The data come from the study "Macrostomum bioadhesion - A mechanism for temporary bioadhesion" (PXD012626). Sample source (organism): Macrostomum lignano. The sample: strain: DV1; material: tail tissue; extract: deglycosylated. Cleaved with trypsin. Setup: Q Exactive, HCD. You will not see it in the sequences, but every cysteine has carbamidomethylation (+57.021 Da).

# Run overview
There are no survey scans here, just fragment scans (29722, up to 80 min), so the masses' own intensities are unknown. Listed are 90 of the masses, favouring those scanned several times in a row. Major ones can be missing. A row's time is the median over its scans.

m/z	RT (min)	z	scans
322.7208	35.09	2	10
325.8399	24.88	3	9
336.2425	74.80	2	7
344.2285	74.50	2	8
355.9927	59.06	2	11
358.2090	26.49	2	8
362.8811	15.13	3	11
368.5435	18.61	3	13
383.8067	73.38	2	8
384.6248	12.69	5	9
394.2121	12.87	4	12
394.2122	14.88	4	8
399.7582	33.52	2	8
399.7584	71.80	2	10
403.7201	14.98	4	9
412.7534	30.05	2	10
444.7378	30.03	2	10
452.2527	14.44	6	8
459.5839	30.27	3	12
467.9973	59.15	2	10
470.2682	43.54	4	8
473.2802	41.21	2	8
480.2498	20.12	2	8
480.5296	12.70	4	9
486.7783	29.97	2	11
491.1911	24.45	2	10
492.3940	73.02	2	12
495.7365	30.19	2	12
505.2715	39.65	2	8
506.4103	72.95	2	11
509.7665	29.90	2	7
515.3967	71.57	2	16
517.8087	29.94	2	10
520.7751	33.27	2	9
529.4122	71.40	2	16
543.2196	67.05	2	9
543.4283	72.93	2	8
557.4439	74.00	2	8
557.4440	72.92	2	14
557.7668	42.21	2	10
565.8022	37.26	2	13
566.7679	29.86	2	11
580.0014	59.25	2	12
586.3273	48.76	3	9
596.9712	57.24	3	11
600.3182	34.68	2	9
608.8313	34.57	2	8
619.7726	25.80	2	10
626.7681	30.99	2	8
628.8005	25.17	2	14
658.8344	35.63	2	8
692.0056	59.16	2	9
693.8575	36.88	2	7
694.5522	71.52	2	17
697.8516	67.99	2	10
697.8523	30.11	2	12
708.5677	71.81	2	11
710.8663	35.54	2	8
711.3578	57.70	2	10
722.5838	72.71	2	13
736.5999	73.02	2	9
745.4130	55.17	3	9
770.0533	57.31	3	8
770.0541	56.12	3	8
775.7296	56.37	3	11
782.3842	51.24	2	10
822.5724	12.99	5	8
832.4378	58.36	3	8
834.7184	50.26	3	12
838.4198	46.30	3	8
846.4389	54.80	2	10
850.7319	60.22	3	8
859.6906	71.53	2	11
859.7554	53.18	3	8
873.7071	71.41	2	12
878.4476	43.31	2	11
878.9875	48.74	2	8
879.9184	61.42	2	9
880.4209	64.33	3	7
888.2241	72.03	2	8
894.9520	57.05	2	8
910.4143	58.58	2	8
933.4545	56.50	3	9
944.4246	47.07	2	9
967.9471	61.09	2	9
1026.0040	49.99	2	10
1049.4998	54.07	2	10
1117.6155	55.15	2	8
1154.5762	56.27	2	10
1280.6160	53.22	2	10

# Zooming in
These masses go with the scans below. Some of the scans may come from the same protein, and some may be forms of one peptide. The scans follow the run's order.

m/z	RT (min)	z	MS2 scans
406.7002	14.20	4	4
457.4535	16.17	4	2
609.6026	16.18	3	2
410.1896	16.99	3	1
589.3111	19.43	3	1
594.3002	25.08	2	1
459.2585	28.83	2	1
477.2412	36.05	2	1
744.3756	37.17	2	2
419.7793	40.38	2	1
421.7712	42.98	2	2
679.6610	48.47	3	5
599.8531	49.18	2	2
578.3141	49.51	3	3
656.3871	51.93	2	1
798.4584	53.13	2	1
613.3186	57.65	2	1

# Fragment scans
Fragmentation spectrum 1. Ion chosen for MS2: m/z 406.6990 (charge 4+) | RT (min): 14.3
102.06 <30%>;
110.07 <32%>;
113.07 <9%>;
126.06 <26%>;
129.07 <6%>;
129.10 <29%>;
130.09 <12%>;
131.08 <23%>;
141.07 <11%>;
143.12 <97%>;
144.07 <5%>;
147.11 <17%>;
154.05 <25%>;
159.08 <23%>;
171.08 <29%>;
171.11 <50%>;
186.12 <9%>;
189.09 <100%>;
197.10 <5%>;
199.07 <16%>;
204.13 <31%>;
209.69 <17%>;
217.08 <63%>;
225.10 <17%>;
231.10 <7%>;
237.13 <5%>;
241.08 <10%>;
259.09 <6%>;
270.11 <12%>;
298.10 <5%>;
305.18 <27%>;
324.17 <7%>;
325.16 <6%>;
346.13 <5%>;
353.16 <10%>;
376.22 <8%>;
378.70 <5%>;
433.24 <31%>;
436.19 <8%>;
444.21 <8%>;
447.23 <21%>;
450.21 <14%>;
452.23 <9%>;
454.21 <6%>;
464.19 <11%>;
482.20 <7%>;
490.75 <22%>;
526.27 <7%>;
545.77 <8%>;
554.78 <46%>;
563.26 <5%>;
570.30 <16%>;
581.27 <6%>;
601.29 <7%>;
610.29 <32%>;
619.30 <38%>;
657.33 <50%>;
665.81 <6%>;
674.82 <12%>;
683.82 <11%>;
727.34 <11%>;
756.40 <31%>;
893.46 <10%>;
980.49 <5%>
Sequences that fit:
- VASEEGASHVSHGATGK (99%)
Fragment matches:
102.06 <30%> "imm E";
110.07 <32%> "imm H";
113.07 <9%> "n/a";
126.06 <26%> "n/a";
129.07 <6%> "int(GA)";
129.10 <29%> "y1-H2O";
130.09 <12%> "y1-NH3";
131.08 <23%> "int(AS-CO)";
141.07 <11%> "int(AS-H2O)";
143.12 <97%> "a2";
144.07 <5%> "n/a";
147.11 <17%> "y1";
154.05 <25%> "n/a";
159.08 <23%> "int(AS)";
171.08 <29%> "n/a";
171.11 <50%> "b2";
186.12 <9%> "y2-H2O";
189.09 <100%> "int(SE-CO)";
197.10 <5%> "int(SH-CO)";
199.07 <16%> "int(SE-H2O)";
204.13 <31%> "y2";
209.69 <17%> "n/a";
217.08 <63%> "int(SE)";
225.10 <17%> "int(SH)";
231.10 <7%> "int(EE-CO)";
237.13 <5%> "int(HV)";
241.08 <10%> "int(EE-H2O)";
259.09 <6%> "int(EE)";
270.11 <12%> "n/a";
298.10 <5%> "n/a";
305.18 <27%> "y3";
324.17 <7%> "int(SHV)";
325.16 <6%> "n/a";
346.13 <5%> "int(SEE)";
353.16 <10%> "int(GASH)";
376.22 <8%> "y4";
378.70 <5%> "y8²⁺";
433.24 <31%> "y5";
436.19 <8%> "n/a";
444.21 <8%> "n/a";
447.23 <21%> "y9²⁺";
450.21 <14%> "n/a";
452.23 <9%> "n/a";
454.21 <6%> "n/a";
464.19 <11%> "n/a";
482.20 <7%> "n/a";
490.75 <22%> "y10²⁺";
526.27 <7%> "y11²⁺";
545.77 <8%> "y12-H2O²⁺";
554.78 <46%> "y12²⁺";
563.26 <5%> "n/a";
570.30 <16%> "y6";
581.27 <6%> "n/a";
601.29 <7%> "n/a";
610.29 <32%> "y13-H2O²⁺";
619.30 <38%> "y13²⁺";
657.33 <50%> "y7";
665.81 <6%> "n/a";
674.82 <12%> "y14-H2O²⁺";
683.82 <11%> "y14²⁺";
727.34 <11%> "y15²⁺";
756.40 <31%> "y8";
893.46 <10%> "y9";
980.49 <5%> "y10"

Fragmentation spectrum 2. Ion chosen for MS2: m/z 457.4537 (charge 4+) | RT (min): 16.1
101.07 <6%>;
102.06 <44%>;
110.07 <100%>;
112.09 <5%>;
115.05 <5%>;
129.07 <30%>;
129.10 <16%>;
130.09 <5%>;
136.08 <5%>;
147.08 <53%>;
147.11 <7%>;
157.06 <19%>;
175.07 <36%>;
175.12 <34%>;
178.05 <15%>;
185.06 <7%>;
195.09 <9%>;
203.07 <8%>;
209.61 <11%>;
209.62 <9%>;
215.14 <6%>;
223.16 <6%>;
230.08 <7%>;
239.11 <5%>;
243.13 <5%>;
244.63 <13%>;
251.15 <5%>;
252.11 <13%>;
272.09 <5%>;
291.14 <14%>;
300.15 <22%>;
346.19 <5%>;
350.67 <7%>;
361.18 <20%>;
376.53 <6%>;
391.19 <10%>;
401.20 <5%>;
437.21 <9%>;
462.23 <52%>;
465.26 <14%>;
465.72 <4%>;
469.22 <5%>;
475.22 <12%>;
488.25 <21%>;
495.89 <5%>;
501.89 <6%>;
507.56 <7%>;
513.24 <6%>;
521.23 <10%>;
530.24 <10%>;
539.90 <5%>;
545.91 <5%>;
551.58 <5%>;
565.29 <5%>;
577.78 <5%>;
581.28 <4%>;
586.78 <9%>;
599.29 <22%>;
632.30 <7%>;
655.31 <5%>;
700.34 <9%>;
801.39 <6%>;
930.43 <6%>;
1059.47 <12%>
Sequences that fit:
- SSDNGGHIEETTHTGER (99%)
Fragment matches:
101.07 <6%> "n/a";
102.06 <44%> "imm E";
110.07 <100%> "imm H";
112.09 <5%> "imm R-NH3";
115.05 <5%> "int(GG)";
129.07 <30%> "n/a";
129.10 <16%> "n/a";
130.09 <5%> "n/a";
136.08 <5%> "n/a";
147.08 <53%> "a2";
147.11 <7%> "n/a";
157.06 <19%> "b2-H2O";
175.07 <36%> "b2";
175.12 <34%> "y1";
178.05 <15%> "n/a";
185.06 <7%> "int(SD-H2O)";
195.09 <9%> "int(GH)";
203.07 <8%> "int(SD)";
209.61 <11%> "n/a";
209.62 <9%> "n/a";
215.14 <6%> "int(IE-CO)";
223.16 <6%> "int(HI-CO)";
230.08 <7%> "int(DN)";
239.11 <5%> "int(TH)";
243.13 <5%> "int(IE)";
244.63 <13%> "n/a";
251.15 <5%> "int(HI)";
252.11 <13%> "int(GGH)";
272.09 <5%> "b3-H2O";
291.14 <14%> "y5-H2O²⁺";
300.15 <22%> "y5²⁺";
346.19 <5%> "n/a";
350.67 <7%> "y6²⁺";
361.18 <20%> "y3";
376.53 <6%> "n/a";
391.19 <10%> "n/a";
401.20 <5%> "y7²⁺";
437.21 <9%> "y11³⁺";
462.23 <52%> "y4";
465.26 <14%> "n/a";
465.72 <4%> "y8²⁺";
469.22 <5%> "n/a";
475.22 <12%> "y13³⁺";
488.25 <21%> "n/a";
495.89 <5%> "n/a";
501.89 <6%> "n/a";
507.56 <7%> "n/a";
513.24 <6%> "y14³⁺";
521.23 <10%> "y9-H2O²⁺";
530.24 <10%> "y9²⁺";
539.90 <5%> "n/a";
545.91 <5%> "n/a";
551.58 <5%> "y15³⁺";
565.29 <5%> "n/a";
577.78 <5%> "y10-H2O²⁺";
581.28 <4%> "y5-H2O";
586.78 <9%> "y10²⁺";
599.29 <22%> "y5";
632.30 <7%> "n/a";
655.31 <5%> "y11²⁺";
700.34 <9%> "y6";
801.39 <6%> "y7";
930.43 <6%> "y8";
1059.47 <12%> "y9"

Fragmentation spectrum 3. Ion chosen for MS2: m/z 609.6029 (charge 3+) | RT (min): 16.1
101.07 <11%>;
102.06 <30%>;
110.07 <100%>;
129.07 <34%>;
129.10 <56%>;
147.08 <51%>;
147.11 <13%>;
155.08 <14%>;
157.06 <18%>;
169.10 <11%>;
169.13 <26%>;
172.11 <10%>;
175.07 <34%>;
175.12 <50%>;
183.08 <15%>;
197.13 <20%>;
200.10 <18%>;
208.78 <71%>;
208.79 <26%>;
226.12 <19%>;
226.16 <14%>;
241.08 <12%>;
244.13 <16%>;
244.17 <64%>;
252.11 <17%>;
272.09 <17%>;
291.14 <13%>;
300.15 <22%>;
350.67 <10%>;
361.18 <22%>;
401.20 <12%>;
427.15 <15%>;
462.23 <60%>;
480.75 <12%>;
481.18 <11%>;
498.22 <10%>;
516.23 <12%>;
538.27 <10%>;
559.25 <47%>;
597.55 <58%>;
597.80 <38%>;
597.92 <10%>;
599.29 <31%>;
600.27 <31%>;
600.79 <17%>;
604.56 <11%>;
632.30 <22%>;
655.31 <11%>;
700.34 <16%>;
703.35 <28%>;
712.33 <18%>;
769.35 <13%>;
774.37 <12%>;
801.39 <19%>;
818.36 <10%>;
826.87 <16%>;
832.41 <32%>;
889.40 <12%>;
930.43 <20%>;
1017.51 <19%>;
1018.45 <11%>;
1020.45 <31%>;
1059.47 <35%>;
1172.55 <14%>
The same neutral mass as scan 2, at another charge and at about the same time. Recurring here: scan 2's y5²⁺, y6, y6²⁺, y7, y7²⁺, y8, y9 and y11²⁺.
Sequences that fit:
- SSDNGGHIEETTHTGER (99%)
Fragment matches:
101.07 <11%> "n/a";
102.06 <30%> "imm E";
110.07 <100%> "imm H";
129.07 <34%> "n/a";
129.10 <56%> "n/a";
147.08 <51%> "a2";
147.11 <13%> "n/a";
155.08 <14%> "n/a";
157.06 <18%> "b2-H2O";
169.10 <11%> "n/a";
169.13 <26%> "n/a";
172.11 <10%> "n/a";
175.07 <34%> "b2";
175.12 <50%> "y1";
183.08 <15%> "n/a";
197.13 <20%> "n/a";
200.10 <18%> "n/a";
208.78 <71%> "n/a";
208.79 <26%> "n/a";
226.12 <19%> "n/a";
226.16 <14%> "n/a";
241.08 <12%> "n/a";
244.13 <16%> "n/a";
244.17 <64%> "n/a";
252.11 <17%> "int(GGH)";
272.09 <17%> "b3-H2O";
291.14 <13%> "y5-H2O²⁺";
300.15 <22%> "y5²⁺";
350.67 <10%> "y6²⁺";
361.18 <22%> "y3";
401.20 <12%> "y7²⁺";
427.15 <15%> "n/a";
462.23 <60%> "y4";
480.75 <12%> "n/a";
481.18 <11%> "n/a";
498.22 <10%> "n/a";
516.23 <12%> "n/a";
538.27 <10%> "n/a";
559.25 <47%> "n/a";
597.55 <58%> "n/a";
597.80 <38%> "n/a";
597.92 <10%> "n/a";
599.29 <31%> "y5";
600.27 <31%> "n/a";
600.79 <17%> "n/a";
604.56 <11%> "n/a";
632.30 <22%> "n/a";
655.31 <11%> "y11²⁺";
700.34 <16%> "y6";
703.35 <28%> "n/a";
712.33 <18%> "y13²⁺";
769.35 <13%> "y14²⁺";
774.37 <12%> "n/a";
801.39 <19%> "y7";
818.36 <10%> "y15-NH3²⁺";
826.87 <16%> "y15²⁺";
832.41 <32%> "n/a";
889.40 <12%> "n/a";
930.43 <20%> "y8";
1017.51 <19%> "n/a";
1018.45 <11%> "n/a";
1020.45 <31%> "n/a";
1059.47 <35%> "y9";
1172.55 <14%> "y10"

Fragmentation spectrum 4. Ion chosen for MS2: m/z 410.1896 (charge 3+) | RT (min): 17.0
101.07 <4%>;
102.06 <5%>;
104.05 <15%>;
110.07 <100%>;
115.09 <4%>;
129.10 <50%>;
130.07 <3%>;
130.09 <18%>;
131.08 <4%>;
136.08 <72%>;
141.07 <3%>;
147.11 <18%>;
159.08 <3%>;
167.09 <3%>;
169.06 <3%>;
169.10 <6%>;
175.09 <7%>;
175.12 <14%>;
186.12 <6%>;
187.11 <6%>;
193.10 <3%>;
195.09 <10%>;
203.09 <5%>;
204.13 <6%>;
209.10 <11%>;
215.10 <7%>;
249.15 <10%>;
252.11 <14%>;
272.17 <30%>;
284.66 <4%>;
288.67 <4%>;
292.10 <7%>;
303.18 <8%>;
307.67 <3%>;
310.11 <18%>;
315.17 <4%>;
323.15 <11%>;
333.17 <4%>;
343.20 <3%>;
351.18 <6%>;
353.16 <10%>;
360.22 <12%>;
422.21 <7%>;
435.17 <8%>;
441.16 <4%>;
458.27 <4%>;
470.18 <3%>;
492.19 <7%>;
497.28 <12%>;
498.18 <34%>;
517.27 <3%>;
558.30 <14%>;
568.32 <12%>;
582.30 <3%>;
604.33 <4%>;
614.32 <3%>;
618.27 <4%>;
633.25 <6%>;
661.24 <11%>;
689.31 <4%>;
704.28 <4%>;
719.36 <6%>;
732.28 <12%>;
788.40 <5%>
Sequences that fit:
- HGDMGYAHNVK (99%)
Fragment matches:
101.07 <4%> "n/a";
102.06 <5%> "n/a";
104.05 <15%> "imm M";
110.07 <100%> "imm H";
115.09 <4%> "n/a";
129.10 <50%> "y1-H2O";
130.07 <3%> "n/a";
130.09 <18%> "y1-NH3";
131.08 <4%> "n/a";
136.08 <72%> "imm Y";
141.07 <3%> "n/a";
147.11 <18%> "y1";
159.08 <3%> "n/a";
167.09 <3%> "a2";
169.06 <3%> "n/a";
169.10 <6%> "n/a";
175.09 <7%> "n/a";
175.12 <14%> "n/a";
186.12 <6%> "n/a";
187.11 <6%> "n/a";
193.10 <3%> "n/a";
195.09 <10%> "b2";
203.09 <5%> "n/a";
204.13 <6%> "n/a";
209.10 <11%> "int(AH)";
215.10 <7%> "n/a";
249.15 <10%> "y4²⁺";
252.11 <14%> "int(HN)";
272.17 <30%> "n/a";
284.66 <4%> "y5²⁺";
288.67 <4%> "n/a";
292.10 <7%> "b3-H2O";
303.18 <8%> "n/a";
307.67 <3%> "n/a";
310.11 <18%> "b3";
315.17 <4%> "n/a";
323.15 <11%> "int(AHN)";
333.17 <4%> "n/a";
343.20 <3%> "y3-NH3";
351.18 <6%> "int(HNV)";
353.16 <10%> "n/a";
360.22 <12%> "y3";
422.21 <7%> "int(AHNV)";
435.17 <8%> "b8²⁺";
441.16 <4%> "b4";
458.27 <4%> "n/a";
470.18 <3%> "a5";
492.19 <7%> "b9²⁺";
497.28 <12%> "y4";
498.18 <34%> "b5";
517.27 <3%> "n/a";
558.30 <14%> "n/a";
568.32 <12%> "y5";
582.30 <3%> "n/a";
604.33 <4%> "n/a";
614.32 <3%> "n/a";
618.27 <4%> "n/a";
633.25 <6%> "a6";
661.24 <11%> "b6";
689.31 <4%> "n/a";
704.28 <4%> "a7";
719.36 <6%> "n/a";
732.28 <12%> "b7";
788.40 <5%> "y7"

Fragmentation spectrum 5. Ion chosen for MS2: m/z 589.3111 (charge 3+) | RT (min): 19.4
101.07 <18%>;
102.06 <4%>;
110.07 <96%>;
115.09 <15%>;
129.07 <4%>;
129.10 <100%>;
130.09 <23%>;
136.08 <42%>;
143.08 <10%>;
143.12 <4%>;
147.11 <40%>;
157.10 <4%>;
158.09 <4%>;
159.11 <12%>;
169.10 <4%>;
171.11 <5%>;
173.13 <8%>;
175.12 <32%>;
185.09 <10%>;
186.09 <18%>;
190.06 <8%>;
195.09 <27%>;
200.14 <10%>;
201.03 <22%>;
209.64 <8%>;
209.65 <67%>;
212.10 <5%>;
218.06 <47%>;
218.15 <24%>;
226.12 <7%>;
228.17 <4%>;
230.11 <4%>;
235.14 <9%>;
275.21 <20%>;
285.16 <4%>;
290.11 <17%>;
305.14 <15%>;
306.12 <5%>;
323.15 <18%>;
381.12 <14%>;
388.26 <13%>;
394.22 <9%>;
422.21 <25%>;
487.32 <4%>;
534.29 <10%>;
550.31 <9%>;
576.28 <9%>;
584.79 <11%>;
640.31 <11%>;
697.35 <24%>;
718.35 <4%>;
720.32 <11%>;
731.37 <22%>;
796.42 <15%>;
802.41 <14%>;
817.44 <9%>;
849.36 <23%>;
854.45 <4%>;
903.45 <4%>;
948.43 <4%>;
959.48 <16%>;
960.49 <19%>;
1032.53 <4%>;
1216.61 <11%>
Sequences that fit:
- HGQVKPSTNSDQVGLAK (99%)
Fragment matches:
101.07 <18%> "imm Q";
102.06 <4%> "n/a";
110.07 <96%> "imm H";
115.09 <15%> "n/a";
129.07 <4%> "n/a";
129.10 <100%> "y1-H2O";
130.09 <23%> "y1-NH3";
136.08 <42%> "n/a";
143.08 <10%> "n/a";
143.12 <4%> "n/a";
147.11 <40%> "y1";
157.10 <4%> "n/a";
158.09 <4%> "n/a";
159.11 <12%> "n/a";
169.10 <4%> "n/a";
171.11 <5%> "n/a";
173.13 <8%> "n/a";
175.12 <32%> "n/a";
185.09 <10%> "n/a";
186.09 <18%> "n/a";
190.06 <8%> "n/a";
195.09 <27%> "b2";
200.14 <10%> "y2-H2O";
201.03 <22%> "n/a";
209.64 <8%> "n/a";
209.65 <67%> "n/a";
212.10 <5%> "n/a";
218.06 <47%> "n/a";
218.15 <24%> "y2";
226.12 <7%> "n/a";
228.17 <4%> "n/a";
230.11 <4%> "n/a";
235.14 <9%> "n/a";
275.21 <20%> "n/a";
285.16 <4%> "int(GQV)";
290.11 <17%> "n/a";
305.14 <15%> "b3-H2O";
306.12 <5%> "b3-NH3";
323.15 <18%> "b3";
381.12 <14%> "n/a";
388.26 <13%> "y4";
394.22 <9%> "a4";
422.21 <25%> "b4";
487.32 <4%> "y5";
534.29 <10%> "n/a";
550.31 <9%> "b5";
576.28 <9%> "b11²⁺";
584.79 <11%> "n/a";
640.31 <11%> "b12²⁺";
697.35 <24%> "n/a";
718.35 <4%> "b14²⁺";
720.32 <11%> "n/a";
731.37 <22%> "n/a";
796.42 <15%> "n/a";
802.41 <14%> "n/a";
817.44 <9%> "y8";
849.36 <23%> "n/a";
854.45 <4%> "n/a";
903.45 <4%> "n/a";
948.43 <4%> "n/a";
959.48 <16%> "n/a";
960.49 <19%> "n/a";
1032.53 <4%> "y10";
1216.61 <11%> "y12"

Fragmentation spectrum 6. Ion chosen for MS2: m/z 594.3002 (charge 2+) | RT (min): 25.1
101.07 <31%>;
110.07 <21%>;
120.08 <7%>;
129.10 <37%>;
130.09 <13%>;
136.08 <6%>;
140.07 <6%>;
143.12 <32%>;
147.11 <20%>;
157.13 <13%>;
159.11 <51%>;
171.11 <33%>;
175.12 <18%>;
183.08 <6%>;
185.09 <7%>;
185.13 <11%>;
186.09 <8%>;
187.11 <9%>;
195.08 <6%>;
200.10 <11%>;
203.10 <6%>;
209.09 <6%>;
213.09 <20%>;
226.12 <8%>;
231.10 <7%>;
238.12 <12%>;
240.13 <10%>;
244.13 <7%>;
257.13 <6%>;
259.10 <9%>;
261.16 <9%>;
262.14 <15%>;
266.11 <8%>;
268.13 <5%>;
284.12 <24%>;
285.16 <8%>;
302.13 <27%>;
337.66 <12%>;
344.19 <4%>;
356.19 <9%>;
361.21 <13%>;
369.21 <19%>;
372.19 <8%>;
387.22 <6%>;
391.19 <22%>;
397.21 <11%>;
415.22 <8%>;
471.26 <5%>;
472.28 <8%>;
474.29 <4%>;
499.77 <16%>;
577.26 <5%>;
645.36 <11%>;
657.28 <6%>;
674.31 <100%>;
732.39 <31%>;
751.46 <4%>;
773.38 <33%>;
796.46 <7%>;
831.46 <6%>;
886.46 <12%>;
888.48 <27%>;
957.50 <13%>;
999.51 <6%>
Sequences that fit:
- ETAIVPADSER (99%)
Fragment matches:
101.07 <31%> "n/a";
110.07 <21%> "n/a";
120.08 <7%> "n/a";
129.10 <37%> "n/a";
130.09 <13%> "n/a";
136.08 <6%> "n/a";
140.07 <6%> "n/a";
143.12 <32%> "n/a";
147.11 <20%> "n/a";
157.13 <13%> "n/a";
159.11 <51%> "n/a";
171.11 <33%> "n/a";
175.12 <18%> "y1";
183.08 <6%> "n/a";
185.09 <7%> "n/a";
185.13 <11%> "n/a";
186.09 <8%> "n/a";
187.11 <9%> "n/a";
195.08 <6%> "n/a";
200.10 <11%> "n/a";
203.10 <6%> "a2";
209.09 <6%> "n/a";
213.09 <20%> "b2-H2O";
226.12 <8%> "n/a";
231.10 <7%> "b2";
238.12 <12%> "n/a";
240.13 <10%> "n/a";
244.13 <7%> "n/a";
257.13 <6%> "n/a";
259.10 <9%> "n/a";
261.16 <9%> "n/a";
262.14 <15%> "n/a";
266.11 <8%> "n/a";
268.13 <5%> "n/a";
284.12 <24%> "b3-H2O";
285.16 <8%> "n/a";
302.13 <27%> "b3";
337.66 <12%> "y6²⁺";
344.19 <4%> "n/a";
356.19 <9%> "n/a";
361.21 <13%> "n/a";
369.21 <19%> "n/a";
372.19 <8%> "n/a";
387.22 <6%> "a4";
391.19 <22%> "y3";
397.21 <11%> "b4-H2O";
415.22 <8%> "b4";
471.26 <5%> "n/a";
472.28 <8%> "n/a";
474.29 <4%> "n/a";
499.77 <16%> "n/a";
577.26 <5%> "y5";
645.36 <11%> "n/a";
657.28 <6%> "y6-NH3";
674.31 <100%> "y6";
732.39 <31%> "n/a";
751.46 <4%> "n/a";
773.38 <33%> "y7";
796.46 <7%> "n/a";
831.46 <6%> "n/a";
886.46 <12%> "y8";
888.48 <27%> "n/a";
957.50 <13%> "y9";
999.51 <6%> "n/a"

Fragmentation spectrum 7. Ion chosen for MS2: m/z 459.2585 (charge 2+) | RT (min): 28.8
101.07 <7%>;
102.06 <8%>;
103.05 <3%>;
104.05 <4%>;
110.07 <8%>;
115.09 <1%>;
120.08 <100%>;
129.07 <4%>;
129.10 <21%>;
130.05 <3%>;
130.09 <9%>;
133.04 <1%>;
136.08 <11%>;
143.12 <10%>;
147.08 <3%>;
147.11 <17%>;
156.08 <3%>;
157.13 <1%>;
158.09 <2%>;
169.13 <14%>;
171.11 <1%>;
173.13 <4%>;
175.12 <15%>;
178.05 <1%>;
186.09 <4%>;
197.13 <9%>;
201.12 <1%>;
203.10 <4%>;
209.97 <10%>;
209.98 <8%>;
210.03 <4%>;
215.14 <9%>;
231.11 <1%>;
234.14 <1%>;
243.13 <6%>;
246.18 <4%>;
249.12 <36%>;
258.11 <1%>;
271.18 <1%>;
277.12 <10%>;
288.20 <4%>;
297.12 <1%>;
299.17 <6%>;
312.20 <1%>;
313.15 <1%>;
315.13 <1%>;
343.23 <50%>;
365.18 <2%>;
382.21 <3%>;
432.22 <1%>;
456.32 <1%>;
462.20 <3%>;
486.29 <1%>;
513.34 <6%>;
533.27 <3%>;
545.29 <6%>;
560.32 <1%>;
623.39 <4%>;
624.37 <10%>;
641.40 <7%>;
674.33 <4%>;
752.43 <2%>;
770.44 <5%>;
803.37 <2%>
Sequences that fit:
- FEQGIPVK (99%)
Fragment matches:
101.07 <7%> "imm Q";
102.06 <8%> "imm E";
103.05 <3%> "n/a";
104.05 <4%> "n/a";
110.07 <8%> "n/a";
115.09 <1%> "n/a";
120.08 <100%> "imm F";
129.07 <4%> "n/a";
129.10 <21%> "y1-H2O";
130.05 <3%> "n/a";
130.09 <9%> "y1-NH3";
133.04 <1%> "n/a";
136.08 <11%> "n/a";
143.12 <10%> "int(GI-CO)";
147.08 <3%> "n/a";
147.11 <17%> "y1";
156.08 <3%> "n/a";
157.13 <1%> "n/a";
158.09 <2%> "n/a";
169.13 <14%> "int(PV-CO)";
171.11 <1%> "int(GI)";
173.13 <4%> "n/a";
175.12 <15%> "n/a";
178.05 <1%> "n/a";
186.09 <4%> "n/a";
197.13 <9%> "int(PV)";
201.12 <1%> "n/a";
203.10 <4%> "n/a";
209.97 <10%> "n/a";
209.98 <8%> "n/a";
210.03 <4%> "n/a";
215.14 <9%> "n/a";
231.11 <1%> "n/a";
234.14 <1%> "n/a";
243.13 <6%> "n/a";
246.18 <4%> "y2";
249.12 <36%> "a2";
258.11 <1%> "int(EQ)";
271.18 <1%> "n/a";
277.12 <10%> "b2";
288.20 <4%> "n/a";
297.12 <1%> "int(EQG-H2O)";
299.17 <6%> "int(QGI)";
312.20 <1%> "n/a";
313.15 <1%> "n/a";
315.13 <1%> "int(EQG)";
343.23 <50%> "y3";
365.18 <2%> "n/a";
382.21 <3%> "n/a";
432.22 <1%> "n/a";
456.32 <1%> "y4";
462.20 <3%> "b4";
486.29 <1%> "n/a";
513.34 <6%> "y5";
533.27 <3%> "n/a";
545.29 <6%> "n/a";
560.32 <1%> "n/a";
623.39 <4%> "n/a";
624.37 <10%> "y6-NH3";
641.40 <7%> "y6";
674.33 <4%> "n/a";
752.43 <2%> "y7-H2O";
770.44 <5%> "y7";
803.37 <2%> "n/a"

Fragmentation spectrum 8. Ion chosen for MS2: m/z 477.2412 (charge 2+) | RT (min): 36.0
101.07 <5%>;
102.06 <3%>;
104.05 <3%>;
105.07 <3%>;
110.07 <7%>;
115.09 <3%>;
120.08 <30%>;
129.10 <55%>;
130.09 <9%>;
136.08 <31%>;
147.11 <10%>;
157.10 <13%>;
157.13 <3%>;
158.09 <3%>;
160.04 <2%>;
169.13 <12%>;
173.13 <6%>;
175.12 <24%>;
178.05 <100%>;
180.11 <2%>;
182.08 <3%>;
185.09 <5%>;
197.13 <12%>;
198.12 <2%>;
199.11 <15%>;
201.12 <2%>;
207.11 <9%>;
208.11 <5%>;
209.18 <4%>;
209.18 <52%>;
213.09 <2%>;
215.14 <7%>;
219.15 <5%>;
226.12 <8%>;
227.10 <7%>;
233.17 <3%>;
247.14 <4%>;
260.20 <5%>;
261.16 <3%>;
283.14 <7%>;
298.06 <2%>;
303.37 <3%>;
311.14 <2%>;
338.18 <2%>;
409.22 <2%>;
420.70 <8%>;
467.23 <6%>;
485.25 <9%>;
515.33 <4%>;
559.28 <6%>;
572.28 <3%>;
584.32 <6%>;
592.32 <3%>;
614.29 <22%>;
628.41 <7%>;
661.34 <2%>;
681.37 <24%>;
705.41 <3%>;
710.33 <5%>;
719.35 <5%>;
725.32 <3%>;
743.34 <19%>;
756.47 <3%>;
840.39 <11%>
Sequences that fit:
- LPEFYER (98%)
Fragment matches:
101.07 <5%> "n/a";
102.06 <3%> "imm E";
104.05 <3%> "n/a";
105.07 <3%> "n/a";
110.07 <7%> "n/a";
115.09 <3%> "n/a";
120.08 <30%> "imm F";
129.10 <55%> "n/a";
130.09 <9%> "n/a";
136.08 <31%> "imm Y";
147.11 <10%> "n/a";
157.10 <13%> "n/a";
157.13 <3%> "n/a";
158.09 <3%> "y1-NH3";
160.04 <2%> "n/a";
169.13 <12%> "n/a";
173.13 <6%> "n/a";
175.12 <24%> "y1";
178.05 <100%> "n/a";
180.11 <2%> "n/a";
182.08 <3%> "n/a";
185.09 <5%> "n/a";
197.13 <12%> "n/a";
198.12 <2%> "n/a";
199.11 <15%> "n/a";
201.12 <2%> "n/a";
207.11 <9%> "n/a";
208.11 <5%> "n/a";
209.18 <4%> "n/a";
209.18 <52%> "n/a";
213.09 <2%> "n/a";
215.14 <7%> "n/a";
219.15 <5%> "n/a";
226.12 <8%> "n/a";
227.10 <7%> "n/a";
233.17 <3%> "n/a";
247.14 <4%> "n/a";
260.20 <5%> "n/a";
261.16 <3%> "n/a";
283.14 <7%> "n/a";
298.06 <2%> "n/a";
303.37 <3%> "n/a";
311.14 <2%> "n/a";
338.18 <2%> "n/a";
409.22 <2%> "n/a";
420.70 <8%> "y6²⁺";
467.23 <6%> "y3";
485.25 <9%> "n/a";
515.33 <4%> "n/a";
559.28 <6%> "n/a";
572.28 <3%> "n/a";
584.32 <6%> "n/a";
592.32 <3%> "n/a";
614.29 <22%> "y4";
628.41 <7%> "n/a";
661.34 <2%> "n/a";
681.37 <24%> "n/a";
705.41 <3%> "n/a";
710.33 <5%> "n/a";
719.35 <5%> "n/a";
725.32 <3%> "y5-H2O";
743.34 <19%> "y5";
756.47 <3%> "n/a";
840.39 <11%> "y6"

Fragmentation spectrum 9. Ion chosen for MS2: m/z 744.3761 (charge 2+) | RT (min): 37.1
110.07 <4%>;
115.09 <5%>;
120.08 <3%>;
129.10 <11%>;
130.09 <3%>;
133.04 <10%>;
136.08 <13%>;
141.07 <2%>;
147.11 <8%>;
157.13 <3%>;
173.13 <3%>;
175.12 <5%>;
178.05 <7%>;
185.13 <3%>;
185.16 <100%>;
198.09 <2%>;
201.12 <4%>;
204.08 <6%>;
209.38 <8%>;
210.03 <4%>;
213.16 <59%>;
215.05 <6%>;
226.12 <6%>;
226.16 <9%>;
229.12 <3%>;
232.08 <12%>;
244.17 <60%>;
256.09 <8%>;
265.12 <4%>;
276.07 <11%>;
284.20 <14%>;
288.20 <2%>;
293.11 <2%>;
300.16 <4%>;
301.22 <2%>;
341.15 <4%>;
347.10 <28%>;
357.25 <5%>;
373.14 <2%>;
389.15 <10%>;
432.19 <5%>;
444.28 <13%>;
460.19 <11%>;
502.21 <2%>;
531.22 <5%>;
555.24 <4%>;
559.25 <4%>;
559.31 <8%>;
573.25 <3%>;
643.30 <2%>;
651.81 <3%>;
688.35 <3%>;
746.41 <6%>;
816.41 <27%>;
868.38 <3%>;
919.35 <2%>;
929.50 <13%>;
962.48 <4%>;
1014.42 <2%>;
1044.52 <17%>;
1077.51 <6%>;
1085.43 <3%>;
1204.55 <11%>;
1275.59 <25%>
Sequences that fit:
- VIACDLAGEDSLPK (99%)
Fragment matches:
110.07 <4%> "n/a";
115.09 <5%> "n/a";
120.08 <3%> "n/a";
129.10 <11%> "y1-H2O";
130.09 <3%> "y1-NH3";
133.04 <10%> "imm C(cam)";
136.08 <13%> "n/a";
141.07 <2%> "n/a";
147.11 <8%> "y1";
157.13 <3%> "int(IA-CO)";
173.13 <3%> "int(SL-CO)";
175.12 <5%> "n/a";
178.05 <7%> "n/a";
185.13 <3%> "int(IA)";
185.16 <100%> "a2";
198.09 <2%> "n/a";
201.12 <4%> "int(SL)";
204.08 <6%> "int(AC-CO)";
209.38 <8%> "n/a";
210.03 <4%> "n/a";
213.16 <59%> "b2";
215.05 <6%> "n/a";
226.12 <6%> "n/a";
226.16 <9%> "y2-H2O";
229.12 <3%> "int(DL)";
232.08 <12%> "int(AC)";
244.17 <60%> "y2";
256.09 <8%> "n/a";
265.12 <4%> "n/a";
276.07 <11%> "int(CD)";
284.20 <14%> "b3";
288.20 <2%> "n/a";
293.11 <2%> "n/a";
300.16 <4%> "int(DLA)";
301.22 <2%> "n/a";
341.15 <4%> "n/a";
347.10 <28%> "int(ACD)";
357.25 <5%> "y3";
373.14 <2%> "int(AGED)";
389.15 <10%> "int(CDL)";
432.19 <5%> "n/a";
444.28 <13%> "y4";
460.19 <11%> "int(IACD)";
502.21 <2%> "n/a";
531.22 <5%> "n/a";
555.24 <4%> "n/a";
559.25 <4%> "b5";
559.31 <8%> "y5";
573.25 <3%> "n/a";
643.30 <2%> "n/a";
651.81 <3%> "n/a";
688.35 <3%> "y6";
746.41 <6%> "n/a";
816.41 <27%> "y8";
868.38 <3%> "n/a";
919.35 <2%> "n/a";
929.50 <13%> "y9";
962.48 <4%> "n/a";
1014.42 <2%> "n/a";
1044.52 <17%> "y10";
1077.51 <6%> "n/a";
1085.43 <3%> "n/a";
1204.55 <11%> "y11";
1275.59 <25%> "y12"

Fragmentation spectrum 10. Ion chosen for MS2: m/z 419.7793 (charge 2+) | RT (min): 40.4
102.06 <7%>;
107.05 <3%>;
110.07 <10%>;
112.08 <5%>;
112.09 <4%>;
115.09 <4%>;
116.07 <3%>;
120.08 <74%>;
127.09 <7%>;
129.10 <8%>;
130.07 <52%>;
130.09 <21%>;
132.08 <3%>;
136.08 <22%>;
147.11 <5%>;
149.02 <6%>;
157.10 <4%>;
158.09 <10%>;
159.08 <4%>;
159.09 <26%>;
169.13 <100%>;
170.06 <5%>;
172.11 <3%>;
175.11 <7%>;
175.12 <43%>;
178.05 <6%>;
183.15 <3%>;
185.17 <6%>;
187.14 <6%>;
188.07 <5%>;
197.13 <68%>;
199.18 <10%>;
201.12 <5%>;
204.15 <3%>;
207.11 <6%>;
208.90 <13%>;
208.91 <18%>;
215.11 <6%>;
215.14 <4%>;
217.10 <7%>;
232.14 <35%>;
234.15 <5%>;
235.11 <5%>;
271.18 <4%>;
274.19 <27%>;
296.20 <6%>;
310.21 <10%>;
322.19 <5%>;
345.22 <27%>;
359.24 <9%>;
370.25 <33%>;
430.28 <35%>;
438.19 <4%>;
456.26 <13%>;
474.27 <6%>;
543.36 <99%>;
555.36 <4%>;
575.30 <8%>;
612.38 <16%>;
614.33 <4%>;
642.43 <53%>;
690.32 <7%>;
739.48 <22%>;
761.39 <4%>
Sequences that fit:
- VPVLAALR (95%)
Fragment matches:
102.06 <7%> "n/a";
107.05 <3%> "n/a";
110.07 <10%> "n/a";
112.08 <5%> "n/a";
112.09 <4%> "imm R-NH3";
115.09 <4%> "n/a";
116.07 <3%> "n/a";
120.08 <74%> "n/a";
127.09 <7%> "n/a";
129.10 <8%> "n/a";
130.07 <52%> "n/a";
130.09 <21%> "n/a";
132.08 <3%> "n/a";
136.08 <22%> "n/a";
147.11 <5%> "n/a";
149.02 <6%> "n/a";
157.10 <4%> "n/a";
158.09 <10%> "y1-NH3";
159.08 <4%> "n/a";
159.09 <26%> "n/a";
169.13 <100%> "a2";
170.06 <5%> "n/a";
172.11 <3%> "n/a";
175.11 <7%> "n/a";
175.12 <43%> "y1";
178.05 <6%> "n/a";
183.15 <3%> "n/a";
185.17 <6%> "n/a";
187.14 <6%> "n/a";
188.07 <5%> "n/a";
197.13 <68%> "b2";
199.18 <10%> "n/a";
201.12 <5%> "n/a";
204.15 <3%> "n/a";
207.11 <6%> "n/a";
208.90 <13%> "n/a";
208.91 <18%> "n/a";
215.11 <6%> "n/a";
215.14 <4%> "n/a";
217.10 <7%> "n/a";
232.14 <35%> "n/a";
234.15 <5%> "n/a";
235.11 <5%> "n/a";
271.18 <4%> "y2-NH3";
274.19 <27%> "n/a";
296.20 <6%> "b3";
310.21 <10%> "int(PVL)";
322.19 <5%> "n/a";
345.22 <27%> "n/a";
359.24 <9%> "y3";
370.25 <33%> "y7²⁺";
430.28 <35%> "y4";
438.19 <4%> "n/a";
456.26 <13%> "n/a";
474.27 <6%> "n/a";
543.36 <99%> "y5";
555.36 <4%> "n/a";
575.30 <8%> "n/a";
612.38 <16%> "n/a";
614.33 <4%> "n/a";
642.43 <53%> "y6";
690.32 <7%> "n/a";
739.48 <22%> "y7";
761.39 <4%> "n/a"

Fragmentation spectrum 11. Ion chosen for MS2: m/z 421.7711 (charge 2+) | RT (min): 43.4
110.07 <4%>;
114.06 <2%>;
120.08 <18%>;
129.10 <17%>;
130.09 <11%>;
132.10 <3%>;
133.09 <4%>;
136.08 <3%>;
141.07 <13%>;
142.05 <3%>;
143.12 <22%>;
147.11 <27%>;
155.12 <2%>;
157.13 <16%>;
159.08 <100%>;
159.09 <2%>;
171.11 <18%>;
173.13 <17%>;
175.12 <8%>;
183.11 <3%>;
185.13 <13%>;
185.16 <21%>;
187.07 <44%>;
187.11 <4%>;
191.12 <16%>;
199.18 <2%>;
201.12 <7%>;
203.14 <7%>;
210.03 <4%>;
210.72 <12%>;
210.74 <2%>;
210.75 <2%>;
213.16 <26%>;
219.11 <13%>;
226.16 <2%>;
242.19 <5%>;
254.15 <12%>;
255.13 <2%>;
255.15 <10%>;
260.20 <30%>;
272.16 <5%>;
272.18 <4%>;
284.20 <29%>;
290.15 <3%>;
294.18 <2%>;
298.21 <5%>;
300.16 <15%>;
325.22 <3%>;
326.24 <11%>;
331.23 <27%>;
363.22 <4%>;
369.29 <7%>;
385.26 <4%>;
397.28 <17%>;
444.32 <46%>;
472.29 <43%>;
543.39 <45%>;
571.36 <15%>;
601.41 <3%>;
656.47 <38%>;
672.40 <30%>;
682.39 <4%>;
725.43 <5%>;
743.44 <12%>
Sequences that fit:
- DALVLALK (99%)
Fragment matches:
110.07 <4%> "n/a";
114.06 <2%> "n/a";
120.08 <18%> "n/a";
129.10 <17%> "y1-H2O";
130.09 <11%> "y1-NH3";
132.10 <3%> "n/a";
133.09 <4%> "n/a";
136.08 <3%> "n/a";
141.07 <13%> "n/a";
142.05 <3%> "n/a";
143.12 <22%> "n/a";
147.11 <27%> "y1";
155.12 <2%> "n/a";
157.13 <16%> "int(AL-CO)";
159.08 <100%> "a2";
159.09 <2%> "n/a";
171.11 <18%> "n/a";
173.13 <17%> "n/a";
175.12 <8%> "n/a";
183.11 <3%> "n/a";
185.13 <13%> "int(AL)";
185.16 <21%> "int(LV-CO)";
187.07 <44%> "b2";
187.11 <4%> "n/a";
191.12 <16%> "n/a";
199.18 <2%> "n/a";
201.12 <7%> "n/a";
203.14 <7%> "n/a";
210.03 <4%> "n/a";
210.72 <12%> "n/a";
210.74 <2%> "n/a";
210.75 <2%> "n/a";
213.16 <26%> "int(LV)";
219.11 <13%> "n/a";
226.16 <2%> "n/a";
242.19 <5%> "y2-H2O";
254.15 <12%> "n/a";
255.13 <2%> "n/a";
255.15 <10%> "n/a";
260.20 <30%> "y2";
272.16 <5%> "a3";
272.18 <4%> "n/a";
284.20 <29%> "int(ALV)";
290.15 <3%> "n/a";
294.18 <2%> "n/a";
298.21 <5%> "int(LAL)";
300.16 <15%> "b3";
325.22 <3%> "n/a";
326.24 <11%> "int(LVL)";
331.23 <27%> "y3";
363.22 <4%> "n/a";
369.29 <7%> "n/a";
385.26 <4%> "n/a";
397.28 <17%> "int(ALVL)";
444.32 <46%> "y4";
472.29 <43%> "n/a";
543.39 <45%> "y5";
571.36 <15%> "n/a";
601.41 <3%> "n/a";
656.47 <38%> "y6";
672.40 <30%> "n/a";
682.39 <4%> "n/a";
725.43 <5%> "n/a";
743.44 <12%> "n/a"

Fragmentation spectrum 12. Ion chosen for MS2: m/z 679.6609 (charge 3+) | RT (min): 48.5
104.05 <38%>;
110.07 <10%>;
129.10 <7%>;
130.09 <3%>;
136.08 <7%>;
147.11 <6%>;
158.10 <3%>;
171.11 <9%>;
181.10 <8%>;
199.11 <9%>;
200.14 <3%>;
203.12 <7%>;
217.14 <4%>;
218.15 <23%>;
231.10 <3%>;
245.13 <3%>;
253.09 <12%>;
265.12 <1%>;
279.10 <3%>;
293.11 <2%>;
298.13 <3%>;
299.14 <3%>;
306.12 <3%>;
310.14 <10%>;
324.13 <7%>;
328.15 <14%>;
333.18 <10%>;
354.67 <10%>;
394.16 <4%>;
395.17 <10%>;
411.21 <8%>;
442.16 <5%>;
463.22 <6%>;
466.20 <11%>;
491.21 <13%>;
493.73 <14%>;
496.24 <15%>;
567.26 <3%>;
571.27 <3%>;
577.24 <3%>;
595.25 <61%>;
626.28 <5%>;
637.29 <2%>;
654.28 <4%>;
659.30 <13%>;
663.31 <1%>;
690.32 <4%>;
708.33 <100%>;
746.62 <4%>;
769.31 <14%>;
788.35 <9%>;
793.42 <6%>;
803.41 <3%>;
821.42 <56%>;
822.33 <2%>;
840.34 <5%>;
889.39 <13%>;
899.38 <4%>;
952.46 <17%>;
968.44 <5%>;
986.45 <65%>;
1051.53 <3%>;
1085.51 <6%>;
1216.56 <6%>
Sequences that fit: no reliable match

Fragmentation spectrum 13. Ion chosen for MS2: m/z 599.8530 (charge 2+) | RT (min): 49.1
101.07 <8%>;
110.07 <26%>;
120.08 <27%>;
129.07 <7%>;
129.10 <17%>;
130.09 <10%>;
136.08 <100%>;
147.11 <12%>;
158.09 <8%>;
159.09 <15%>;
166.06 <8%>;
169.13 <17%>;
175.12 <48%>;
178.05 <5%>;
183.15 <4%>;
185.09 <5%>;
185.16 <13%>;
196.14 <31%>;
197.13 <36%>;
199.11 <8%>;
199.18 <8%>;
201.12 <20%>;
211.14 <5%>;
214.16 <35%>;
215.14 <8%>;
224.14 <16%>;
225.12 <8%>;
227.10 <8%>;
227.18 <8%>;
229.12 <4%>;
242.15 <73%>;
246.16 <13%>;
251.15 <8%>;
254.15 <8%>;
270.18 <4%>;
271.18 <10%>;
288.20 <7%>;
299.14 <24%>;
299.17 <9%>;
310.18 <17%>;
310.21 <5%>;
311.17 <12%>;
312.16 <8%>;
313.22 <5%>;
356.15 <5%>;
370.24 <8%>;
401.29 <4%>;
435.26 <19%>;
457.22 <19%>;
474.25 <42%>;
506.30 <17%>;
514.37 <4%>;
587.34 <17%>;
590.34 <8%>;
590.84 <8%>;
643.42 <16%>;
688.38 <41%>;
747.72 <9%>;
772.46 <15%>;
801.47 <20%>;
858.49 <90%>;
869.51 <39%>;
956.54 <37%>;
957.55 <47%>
Sequences that fit:
- GAIVGLTLPMAR (99%)
Fragment matches:
101.07 <8%> "a2";
110.07 <26%> "n/a";
120.08 <27%> "n/a";
129.07 <7%> "b2";
129.10 <17%> "n/a";
130.09 <10%> "n/a";
136.08 <100%> "n/a";
147.11 <12%> "n/a";
158.09 <8%> "y1-NH3";
159.09 <15%> "n/a";
166.06 <8%> "n/a";
169.13 <17%> "n/a";
175.12 <48%> "y1";
178.05 <5%> "n/a";
183.15 <4%> "int(LP-CO)";
185.09 <5%> "n/a";
185.16 <13%> "n/a";
196.14 <31%> "n/a";
197.13 <36%> "int(LT-H2O)";
199.11 <8%> "n/a";
199.18 <8%> "n/a";
201.12 <20%> "n/a";
211.14 <5%> "int(LP)";
214.16 <35%> "a3";
215.14 <8%> "int(LT)";
224.14 <16%> "b3-H2O";
225.12 <8%> "n/a";
227.10 <8%> "n/a";
227.18 <8%> "n/a";
229.12 <4%> "n/a";
242.15 <73%> "b3";
246.16 <13%> "y2";
251.15 <8%> "n/a";
254.15 <8%> "n/a";
270.18 <4%> "int(IVG)";
271.18 <10%> "n/a";
288.20 <7%> "n/a";
299.14 <24%> "n/a";
299.17 <9%> "n/a";
310.18 <17%> "n/a";
310.21 <5%> "n/a";
311.17 <12%> "n/a";
312.16 <8%> "n/a";
313.22 <5%> "n/a";
356.15 <5%> "n/a";
370.24 <8%> "n/a";
401.29 <4%> "n/a";
435.26 <19%> "n/a";
457.22 <19%> "y4-NH3";
474.25 <42%> "y4";
506.30 <17%> "n/a";
514.37 <4%> "n/a";
587.34 <17%> "y5";
590.34 <8%> "n/a";
590.84 <8%> "n/a";
643.42 <16%> "n/a";
688.38 <41%> "y6";
747.72 <9%> "n/a";
772.46 <15%> "n/a";
801.47 <20%> "y7";
858.49 <90%> "y8";
869.51 <39%> "n/a";
956.54 <37%> "n/a";
957.55 <47%> "y9"

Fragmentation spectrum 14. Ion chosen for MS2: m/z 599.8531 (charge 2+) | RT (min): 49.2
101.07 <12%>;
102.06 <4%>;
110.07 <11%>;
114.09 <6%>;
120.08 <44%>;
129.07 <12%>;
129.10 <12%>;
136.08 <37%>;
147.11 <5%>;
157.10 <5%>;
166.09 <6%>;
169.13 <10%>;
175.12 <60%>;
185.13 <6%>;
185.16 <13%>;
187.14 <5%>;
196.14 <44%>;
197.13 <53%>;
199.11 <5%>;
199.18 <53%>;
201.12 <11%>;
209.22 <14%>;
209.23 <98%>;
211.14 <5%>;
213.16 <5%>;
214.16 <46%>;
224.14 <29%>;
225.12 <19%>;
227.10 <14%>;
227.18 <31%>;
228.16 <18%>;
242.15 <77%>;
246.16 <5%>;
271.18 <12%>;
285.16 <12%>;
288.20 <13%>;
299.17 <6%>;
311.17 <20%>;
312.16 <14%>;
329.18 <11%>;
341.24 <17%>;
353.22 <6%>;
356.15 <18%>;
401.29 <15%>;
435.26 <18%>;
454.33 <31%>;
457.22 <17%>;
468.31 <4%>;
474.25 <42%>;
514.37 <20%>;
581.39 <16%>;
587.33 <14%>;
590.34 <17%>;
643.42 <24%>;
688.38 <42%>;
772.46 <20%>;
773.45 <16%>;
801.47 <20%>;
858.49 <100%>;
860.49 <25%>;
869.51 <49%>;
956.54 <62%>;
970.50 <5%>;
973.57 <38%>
Same precursor as scan 13 and at about the same time. Shared peaks include that scan's b3, y1, y2, y4, y5, y6, y7 and y8.
Sequences that fit:
- GAIVGLTLPMAR (99%)
Fragment matches:
101.07 <12%> "a2";
102.06 <4%> "n/a";
110.07 <11%> "n/a";
114.09 <6%> "n/a";
120.08 <44%> "n/a";
129.07 <12%> "b2";
129.10 <12%> "n/a";
136.08 <37%> "n/a";
147.11 <5%> "n/a";
157.10 <5%> "n/a";
166.09 <6%> "n/a";
169.13 <10%> "n/a";
175.12 <60%> "y1";
185.13 <6%> "n/a";
185.16 <13%> "n/a";
187.14 <5%> "n/a";
196.14 <44%> "n/a";
197.13 <53%> "n/a";
199.11 <5%> "n/a";
199.18 <53%> "n/a";
201.12 <11%> "n/a";
209.22 <14%> "n/a";
209.23 <98%> "n/a";
211.14 <5%> "n/a";
213.16 <5%> "n/a";
214.16 <46%> "a3";
224.14 <29%> "b3-H2O";
225.12 <19%> "n/a";
227.10 <14%> "n/a";
227.18 <31%> "n/a";
228.16 <18%> "n/a";
242.15 <77%> "b3";
246.16 <5%> "y2";
271.18 <12%> "n/a";
285.16 <12%> "n/a";
288.20 <13%> "n/a";
299.17 <6%> "n/a";
311.17 <20%> "n/a";
312.16 <14%> "n/a";
329.18 <11%> "n/a";
341.24 <17%> "n/a";
353.22 <6%> "n/a";
356.15 <18%> "n/a";
401.29 <15%> "n/a";
435.26 <18%> "n/a";
454.33 <31%> "n/a";
457.22 <17%> "y4-NH3";
468.31 <4%> "n/a";
474.25 <42%> "y4";
514.37 <20%> "n/a";
581.39 <16%> "n/a";
587.33 <14%> "y5";
590.34 <17%> "n/a";
643.42 <24%> "n/a";
688.38 <42%> "y6";
772.46 <20%> "n/a";
773.45 <16%> "n/a";
801.47 <20%> "y7";
858.49 <100%> "y8";
860.49 <25%> "n/a";
869.51 <49%> "n/a";
956.54 <62%> "n/a";
970.50 <5%> "n/a";
973.57 <38%> "n/a"
Probably mixed in: QLSPEELLLR/2 at m/z 599.35, with 288.20 y2 | 329.18 b3 | 401.29 y3 | 514.37 y4 | 643.42 y5 | 772.46 y6 | 869.51 y7 | 956.54 y8

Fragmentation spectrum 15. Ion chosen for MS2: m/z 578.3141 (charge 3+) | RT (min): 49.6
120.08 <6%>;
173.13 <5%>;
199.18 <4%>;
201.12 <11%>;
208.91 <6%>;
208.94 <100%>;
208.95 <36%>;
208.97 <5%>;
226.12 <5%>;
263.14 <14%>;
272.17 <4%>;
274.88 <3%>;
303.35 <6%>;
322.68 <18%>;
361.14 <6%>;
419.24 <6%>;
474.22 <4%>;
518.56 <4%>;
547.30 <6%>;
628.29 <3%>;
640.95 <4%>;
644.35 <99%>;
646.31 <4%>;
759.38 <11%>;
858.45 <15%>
Sequences that fit: unidentified

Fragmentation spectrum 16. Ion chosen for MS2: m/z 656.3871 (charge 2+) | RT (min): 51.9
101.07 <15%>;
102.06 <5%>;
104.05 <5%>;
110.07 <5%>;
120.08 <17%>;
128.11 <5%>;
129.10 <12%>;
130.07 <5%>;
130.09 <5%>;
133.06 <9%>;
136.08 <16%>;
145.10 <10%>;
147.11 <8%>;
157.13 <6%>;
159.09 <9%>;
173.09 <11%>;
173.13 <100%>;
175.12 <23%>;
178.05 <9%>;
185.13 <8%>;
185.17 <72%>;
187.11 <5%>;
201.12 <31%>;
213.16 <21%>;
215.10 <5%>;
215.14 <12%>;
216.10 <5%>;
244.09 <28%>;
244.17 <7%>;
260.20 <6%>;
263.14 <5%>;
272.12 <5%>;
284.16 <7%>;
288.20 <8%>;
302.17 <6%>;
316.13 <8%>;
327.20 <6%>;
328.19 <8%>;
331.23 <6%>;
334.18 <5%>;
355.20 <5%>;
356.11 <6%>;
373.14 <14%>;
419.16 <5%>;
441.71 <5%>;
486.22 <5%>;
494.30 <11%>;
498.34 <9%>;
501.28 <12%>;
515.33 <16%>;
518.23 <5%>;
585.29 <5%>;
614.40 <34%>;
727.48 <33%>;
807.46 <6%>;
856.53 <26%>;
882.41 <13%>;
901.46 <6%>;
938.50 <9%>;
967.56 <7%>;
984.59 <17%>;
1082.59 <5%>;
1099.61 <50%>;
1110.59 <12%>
Sequences that fit:
- LVDQEIVNILR (99%)
Fragment matches:
101.07 <15%> "imm Q";
102.06 <5%> "imm E";
104.05 <5%> "n/a";
110.07 <5%> "n/a";
120.08 <17%> "n/a";
128.11 <5%> "n/a";
129.10 <12%> "n/a";
130.07 <5%> "n/a";
130.09 <5%> "n/a";
133.06 <9%> "n/a";
136.08 <16%> "n/a";
145.10 <10%> "n/a";
147.11 <8%> "n/a";
157.13 <6%> "n/a";
159.09 <9%> "n/a";
173.09 <11%> "n/a";
173.13 <100%> "n/a";
175.12 <23%> "y1";
178.05 <9%> "n/a";
185.13 <8%> "n/a";
185.17 <72%> "a2";
187.11 <5%> "n/a";
201.12 <31%> "n/a";
213.16 <21%> "b2";
215.10 <5%> "n/a";
215.14 <12%> "n/a";
216.10 <5%> "n/a";
244.09 <28%> "n/a";
244.17 <7%> "n/a";
260.20 <6%> "n/a";
263.14 <5%> "n/a";
272.12 <5%> "n/a";
284.16 <7%> "n/a";
288.20 <8%> "y2";
302.17 <6%> "n/a";
316.13 <8%> "n/a";
327.20 <6%> "int(IVN)";
328.19 <8%> "b3";
331.23 <6%> "n/a";
334.18 <5%> "n/a";
355.20 <5%> "n/a";
356.11 <6%> "n/a";
373.14 <14%> "int(DQE)";
419.16 <5%> "n/a";
441.71 <5%> "n/a";
486.22 <5%> "int(DQEI)";
494.30 <11%> "n/a";
498.34 <9%> "n/a";
501.28 <12%> "n/a";
515.33 <16%> "y4";
518.23 <5%> "n/a";
585.29 <5%> "b5";
614.40 <34%> "y5";
727.48 <33%> "y6";
807.46 <6%> "n/a";
856.53 <26%> "y7";
882.41 <13%> "n/a";
901.46 <6%> "n/a";
938.50 <9%> "n/a";
967.56 <7%> "y8-NH3";
984.59 <17%> "y8";
1082.59 <5%> "y9-NH3";
1099.61 <50%> "y9";
1110.59 <12%> "n/a"
Probably mixed in: TVTAMDVVYALK/2 at m/z 655.86, with 147.11 y1 | 201.12 b2 | 260.20 y2 | 302.17 b3 | 331.23 y3 | 494.30 y4 | 807.46 y7 | 938.50 y8 | 1110.59 y10

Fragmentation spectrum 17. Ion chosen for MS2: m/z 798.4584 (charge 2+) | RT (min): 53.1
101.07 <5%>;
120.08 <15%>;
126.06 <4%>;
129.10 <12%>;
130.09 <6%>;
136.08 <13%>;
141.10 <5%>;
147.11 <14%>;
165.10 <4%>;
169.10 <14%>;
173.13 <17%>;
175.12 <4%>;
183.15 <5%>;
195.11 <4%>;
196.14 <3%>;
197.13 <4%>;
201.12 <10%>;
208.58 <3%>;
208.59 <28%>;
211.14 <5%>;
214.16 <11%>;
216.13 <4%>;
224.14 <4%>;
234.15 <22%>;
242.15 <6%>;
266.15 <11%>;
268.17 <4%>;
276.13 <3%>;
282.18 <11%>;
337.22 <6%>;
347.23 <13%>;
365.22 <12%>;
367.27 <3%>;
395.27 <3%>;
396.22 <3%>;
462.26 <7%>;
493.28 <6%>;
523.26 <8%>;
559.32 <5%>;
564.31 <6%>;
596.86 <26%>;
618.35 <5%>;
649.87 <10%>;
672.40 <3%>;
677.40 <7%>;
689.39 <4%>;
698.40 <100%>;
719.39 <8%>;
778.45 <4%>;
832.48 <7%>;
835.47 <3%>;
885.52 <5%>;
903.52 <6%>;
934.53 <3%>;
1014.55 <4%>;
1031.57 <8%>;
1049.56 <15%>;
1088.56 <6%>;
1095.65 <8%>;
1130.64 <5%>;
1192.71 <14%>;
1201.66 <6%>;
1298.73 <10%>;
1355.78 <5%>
Sequences that fit:
- LPALIEDESVIAAVR (50%)
Fragment matches:
101.07 <5%> "n/a";
120.08 <15%> "n/a";
126.06 <4%> "n/a";
129.10 <12%> "n/a";
130.09 <6%> "n/a";
136.08 <13%> "n/a";
141.10 <5%> "n/a";
147.11 <14%> "n/a";
165.10 <4%> "n/a";
169.10 <14%> "n/a";
173.13 <17%> "n/a";
175.12 <4%> "y1";
183.15 <5%> "a2";
195.11 <4%> "n/a";
196.14 <3%> "n/a";
197.13 <4%> "n/a";
201.12 <10%> "n/a";
208.58 <3%> "n/a";
208.59 <28%> "n/a";
211.14 <5%> "b2";
214.16 <11%> "n/a";
216.13 <4%> "n/a";
224.14 <4%> "n/a";
234.15 <22%> "n/a";
242.15 <6%> "n/a";
266.15 <11%> "n/a";
268.17 <4%> "n/a";
276.13 <3%> "n/a";
282.18 <11%> "b3";
337.22 <6%> "n/a";
347.23 <13%> "n/a";
365.22 <12%> "n/a";
367.27 <3%> "a4";
395.27 <3%> "b4";
396.22 <3%> "n/a";
462.26 <7%> "n/a";
493.28 <6%> "n/a";
523.26 <8%> "n/a";
559.32 <5%> "n/a";
564.31 <6%> "n/a";
596.86 <26%> "n/a";
618.35 <5%> "n/a";
649.87 <10%> "n/a";
672.40 <3%> "n/a";
677.40 <7%> "n/a";
689.39 <4%> "n/a";
698.40 <100%> "n/a";
719.39 <8%> "n/a";
778.45 <4%> "n/a";
832.48 <7%> "n/a";
835.47 <3%> "n/a";
885.52 <5%> "n/a";
903.52 <6%> "n/a";
934.53 <3%> "n/a";
1014.55 <4%> "n/a";
1031.57 <8%> "n/a";
1049.56 <15%> "n/a";
1088.56 <6%> "y10";
1095.65 <8%> "n/a";
1130.64 <5%> "n/a";
1192.71 <14%> "n/a";
1201.66 <6%> "n/a";
1298.73 <10%> "n/a";
1355.78 <5%> "n/a"

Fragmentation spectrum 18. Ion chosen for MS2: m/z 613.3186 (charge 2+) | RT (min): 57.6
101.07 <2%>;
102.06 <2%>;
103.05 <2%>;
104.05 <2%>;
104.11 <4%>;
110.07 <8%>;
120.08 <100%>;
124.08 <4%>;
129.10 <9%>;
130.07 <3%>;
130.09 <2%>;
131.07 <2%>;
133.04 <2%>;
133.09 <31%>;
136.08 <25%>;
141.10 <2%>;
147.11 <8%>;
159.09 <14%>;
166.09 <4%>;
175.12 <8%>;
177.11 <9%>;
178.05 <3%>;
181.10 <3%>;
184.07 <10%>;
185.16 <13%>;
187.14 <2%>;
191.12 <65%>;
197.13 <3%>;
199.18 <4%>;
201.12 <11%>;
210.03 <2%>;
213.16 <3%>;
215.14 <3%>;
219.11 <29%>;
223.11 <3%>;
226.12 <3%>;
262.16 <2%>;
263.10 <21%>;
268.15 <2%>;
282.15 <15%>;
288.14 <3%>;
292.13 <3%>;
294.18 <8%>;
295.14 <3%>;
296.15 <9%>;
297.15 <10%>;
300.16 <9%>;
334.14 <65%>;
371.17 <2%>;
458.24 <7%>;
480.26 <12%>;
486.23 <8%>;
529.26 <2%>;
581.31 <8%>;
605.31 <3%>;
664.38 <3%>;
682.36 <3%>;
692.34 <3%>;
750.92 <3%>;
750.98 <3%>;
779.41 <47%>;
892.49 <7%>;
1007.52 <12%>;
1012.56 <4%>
Sequences that fit:
- AFDLPTTWFK (99%)
Fragment matches:
101.07 <2%> "n/a";
102.06 <2%> "n/a";
103.05 <2%> "n/a";
104.05 <2%> "n/a";
104.11 <4%> "n/a";
110.07 <8%> "n/a";
120.08 <100%> "imm F";
124.08 <4%> "n/a";
129.10 <9%> "y1-H2O";
130.07 <3%> "n/a";
130.09 <2%> "y1-NH3";
131.07 <2%> "n/a";
133.04 <2%> "n/a";
133.09 <31%> "n/a";
136.08 <25%> "n/a";
141.10 <2%> "n/a";
147.11 <8%> "y1";
159.09 <14%> "imm W";
166.09 <4%> "n/a";
175.12 <8%> "n/a";
177.11 <9%> "n/a";
178.05 <3%> "n/a";
181.10 <3%> "n/a";
184.07 <10%> "n/a";
185.16 <13%> "n/a";
187.14 <2%> "n/a";
191.12 <65%> "a2";
197.13 <3%> "n/a";
199.18 <4%> "n/a";
201.12 <11%> "n/a";
210.03 <2%> "n/a";
213.16 <3%> "n/a";
215.14 <3%> "n/a";
219.11 <29%> "b2";
223.11 <3%> "n/a";
226.12 <3%> "n/a";
262.16 <2%> "n/a";
263.10 <21%> "int(FD)";
268.15 <2%> "n/a";
282.15 <15%> "int(PTT-H2O)";
288.14 <3%> "int(TW)";
292.13 <3%> "n/a";
294.18 <8%> "y2";
295.14 <3%> "n/a";
296.15 <9%> "n/a";
297.15 <10%> "n/a";
300.16 <9%> "int(PTT)";
334.14 <65%> "b3";
371.17 <2%> "n/a";
458.24 <7%> "n/a";
480.26 <12%> "y3";
486.23 <8%> "int(PTTW)";
529.26 <2%> "n/a";
581.31 <8%> "y4";
605.31 <3%> "n/a";
664.38 <3%> "n/a";
682.36 <3%> "y5";
692.34 <3%> "n/a";
750.92 <3%> "n/a";
750.98 <3%> "n/a";
779.41 <47%> "y6";
892.49 <7%> "y7";
1007.52 <12%> "y8";
1012.56 <4%> "n/a"

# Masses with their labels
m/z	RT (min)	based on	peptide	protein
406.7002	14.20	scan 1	VASEEGASHVSHGATGK	Uncharacterized protein (A0A267H949)
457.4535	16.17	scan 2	SSDNGGHIEETTHTGER	Sulfatase N-terminal domain-containing protein (A0A267H5J5)
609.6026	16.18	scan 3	SSDNGGHIEETTHTGER	Sulfatase N-terminal domain-containing protein (A0A267H5J5)
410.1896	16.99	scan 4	HGDMGYAHNVK	Ras-related protein Rab (A0A1I8HA39)
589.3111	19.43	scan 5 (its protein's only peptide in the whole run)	HGQVKPSTNSDQVGLAK	Uncharacterized protein (A0A267E609) (rests on one peptide)
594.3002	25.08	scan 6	ETAIVPADSER	Sulfatase N-terminal domain-containing protein (A0A267H5J5)
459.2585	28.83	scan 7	FEQGIPVK	Uncharacterized protein (A0A267H949)
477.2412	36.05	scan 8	LPEFYER	Uncharacterized protein (A0A267H949)
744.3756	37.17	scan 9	VIACDLAGEDSLPK	3-hydroxyacyl-CoA dehydrogenase type-2 (A0A1I8GUQ5)
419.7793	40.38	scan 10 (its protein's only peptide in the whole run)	VPVLAALR	G_PROTEIN_RECEP_F3_4 domain-containing protein (A0A1I8I0J7) (rests on one peptide)
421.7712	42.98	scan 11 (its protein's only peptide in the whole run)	DALVLALK	Proteasome subunit alpha type-5 (A0A1I8IC18) (rests on one peptide)
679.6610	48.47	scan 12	unassigned	-
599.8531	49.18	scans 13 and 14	GAIVGLTLPMAR	3-hydroxyacyl-CoA dehydrogenase type-2 (A0A1I8GUQ5)
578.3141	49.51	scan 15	unassigned	-
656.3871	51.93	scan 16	LVDQEIVNILR	Ras-related protein Rab (A0A1I8HA39)
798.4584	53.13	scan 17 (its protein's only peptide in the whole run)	LPALIEDESVIAAVR (only a guess)	Fibrinogen C-terminal domain-containing protein (A0A1I8JBF3), if the peptide is right (rests on one peptide)
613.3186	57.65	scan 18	AFDLPTTWFK	Ras-related protein Rab (A0A1I8HA39)

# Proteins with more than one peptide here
- Scans 1, 7 and 8: 3 peptides of Uncharacterized protein (BOX15_Mlig018132g1, A0A267H949). These scans cover residues 108-124, 150-156 and 230-237 of its 415 residues.
- Scans 2, 3 and 6: 2 peptides of Sulfatase N-terminal domain-containing protein (BOX15_Mlig030424g1, A0A267H5J5). These scans cover residues 353-369 and 520-530 of its 588 residues.
- Scans 4, 16 and 18: 3 peptides of Ras-related protein Rab (A0A1I8HA39). These scans cover residues 31-40, 87-97 and 136-146 of its 381 residues.
- Scans 9, 13 and 14: 2 peptides of 3-hydroxyacyl-CoA dehydrogenase type-2 (A0A1I8GUQ5). These scans cover residues 48-61 and 178-189 of its 266 residues.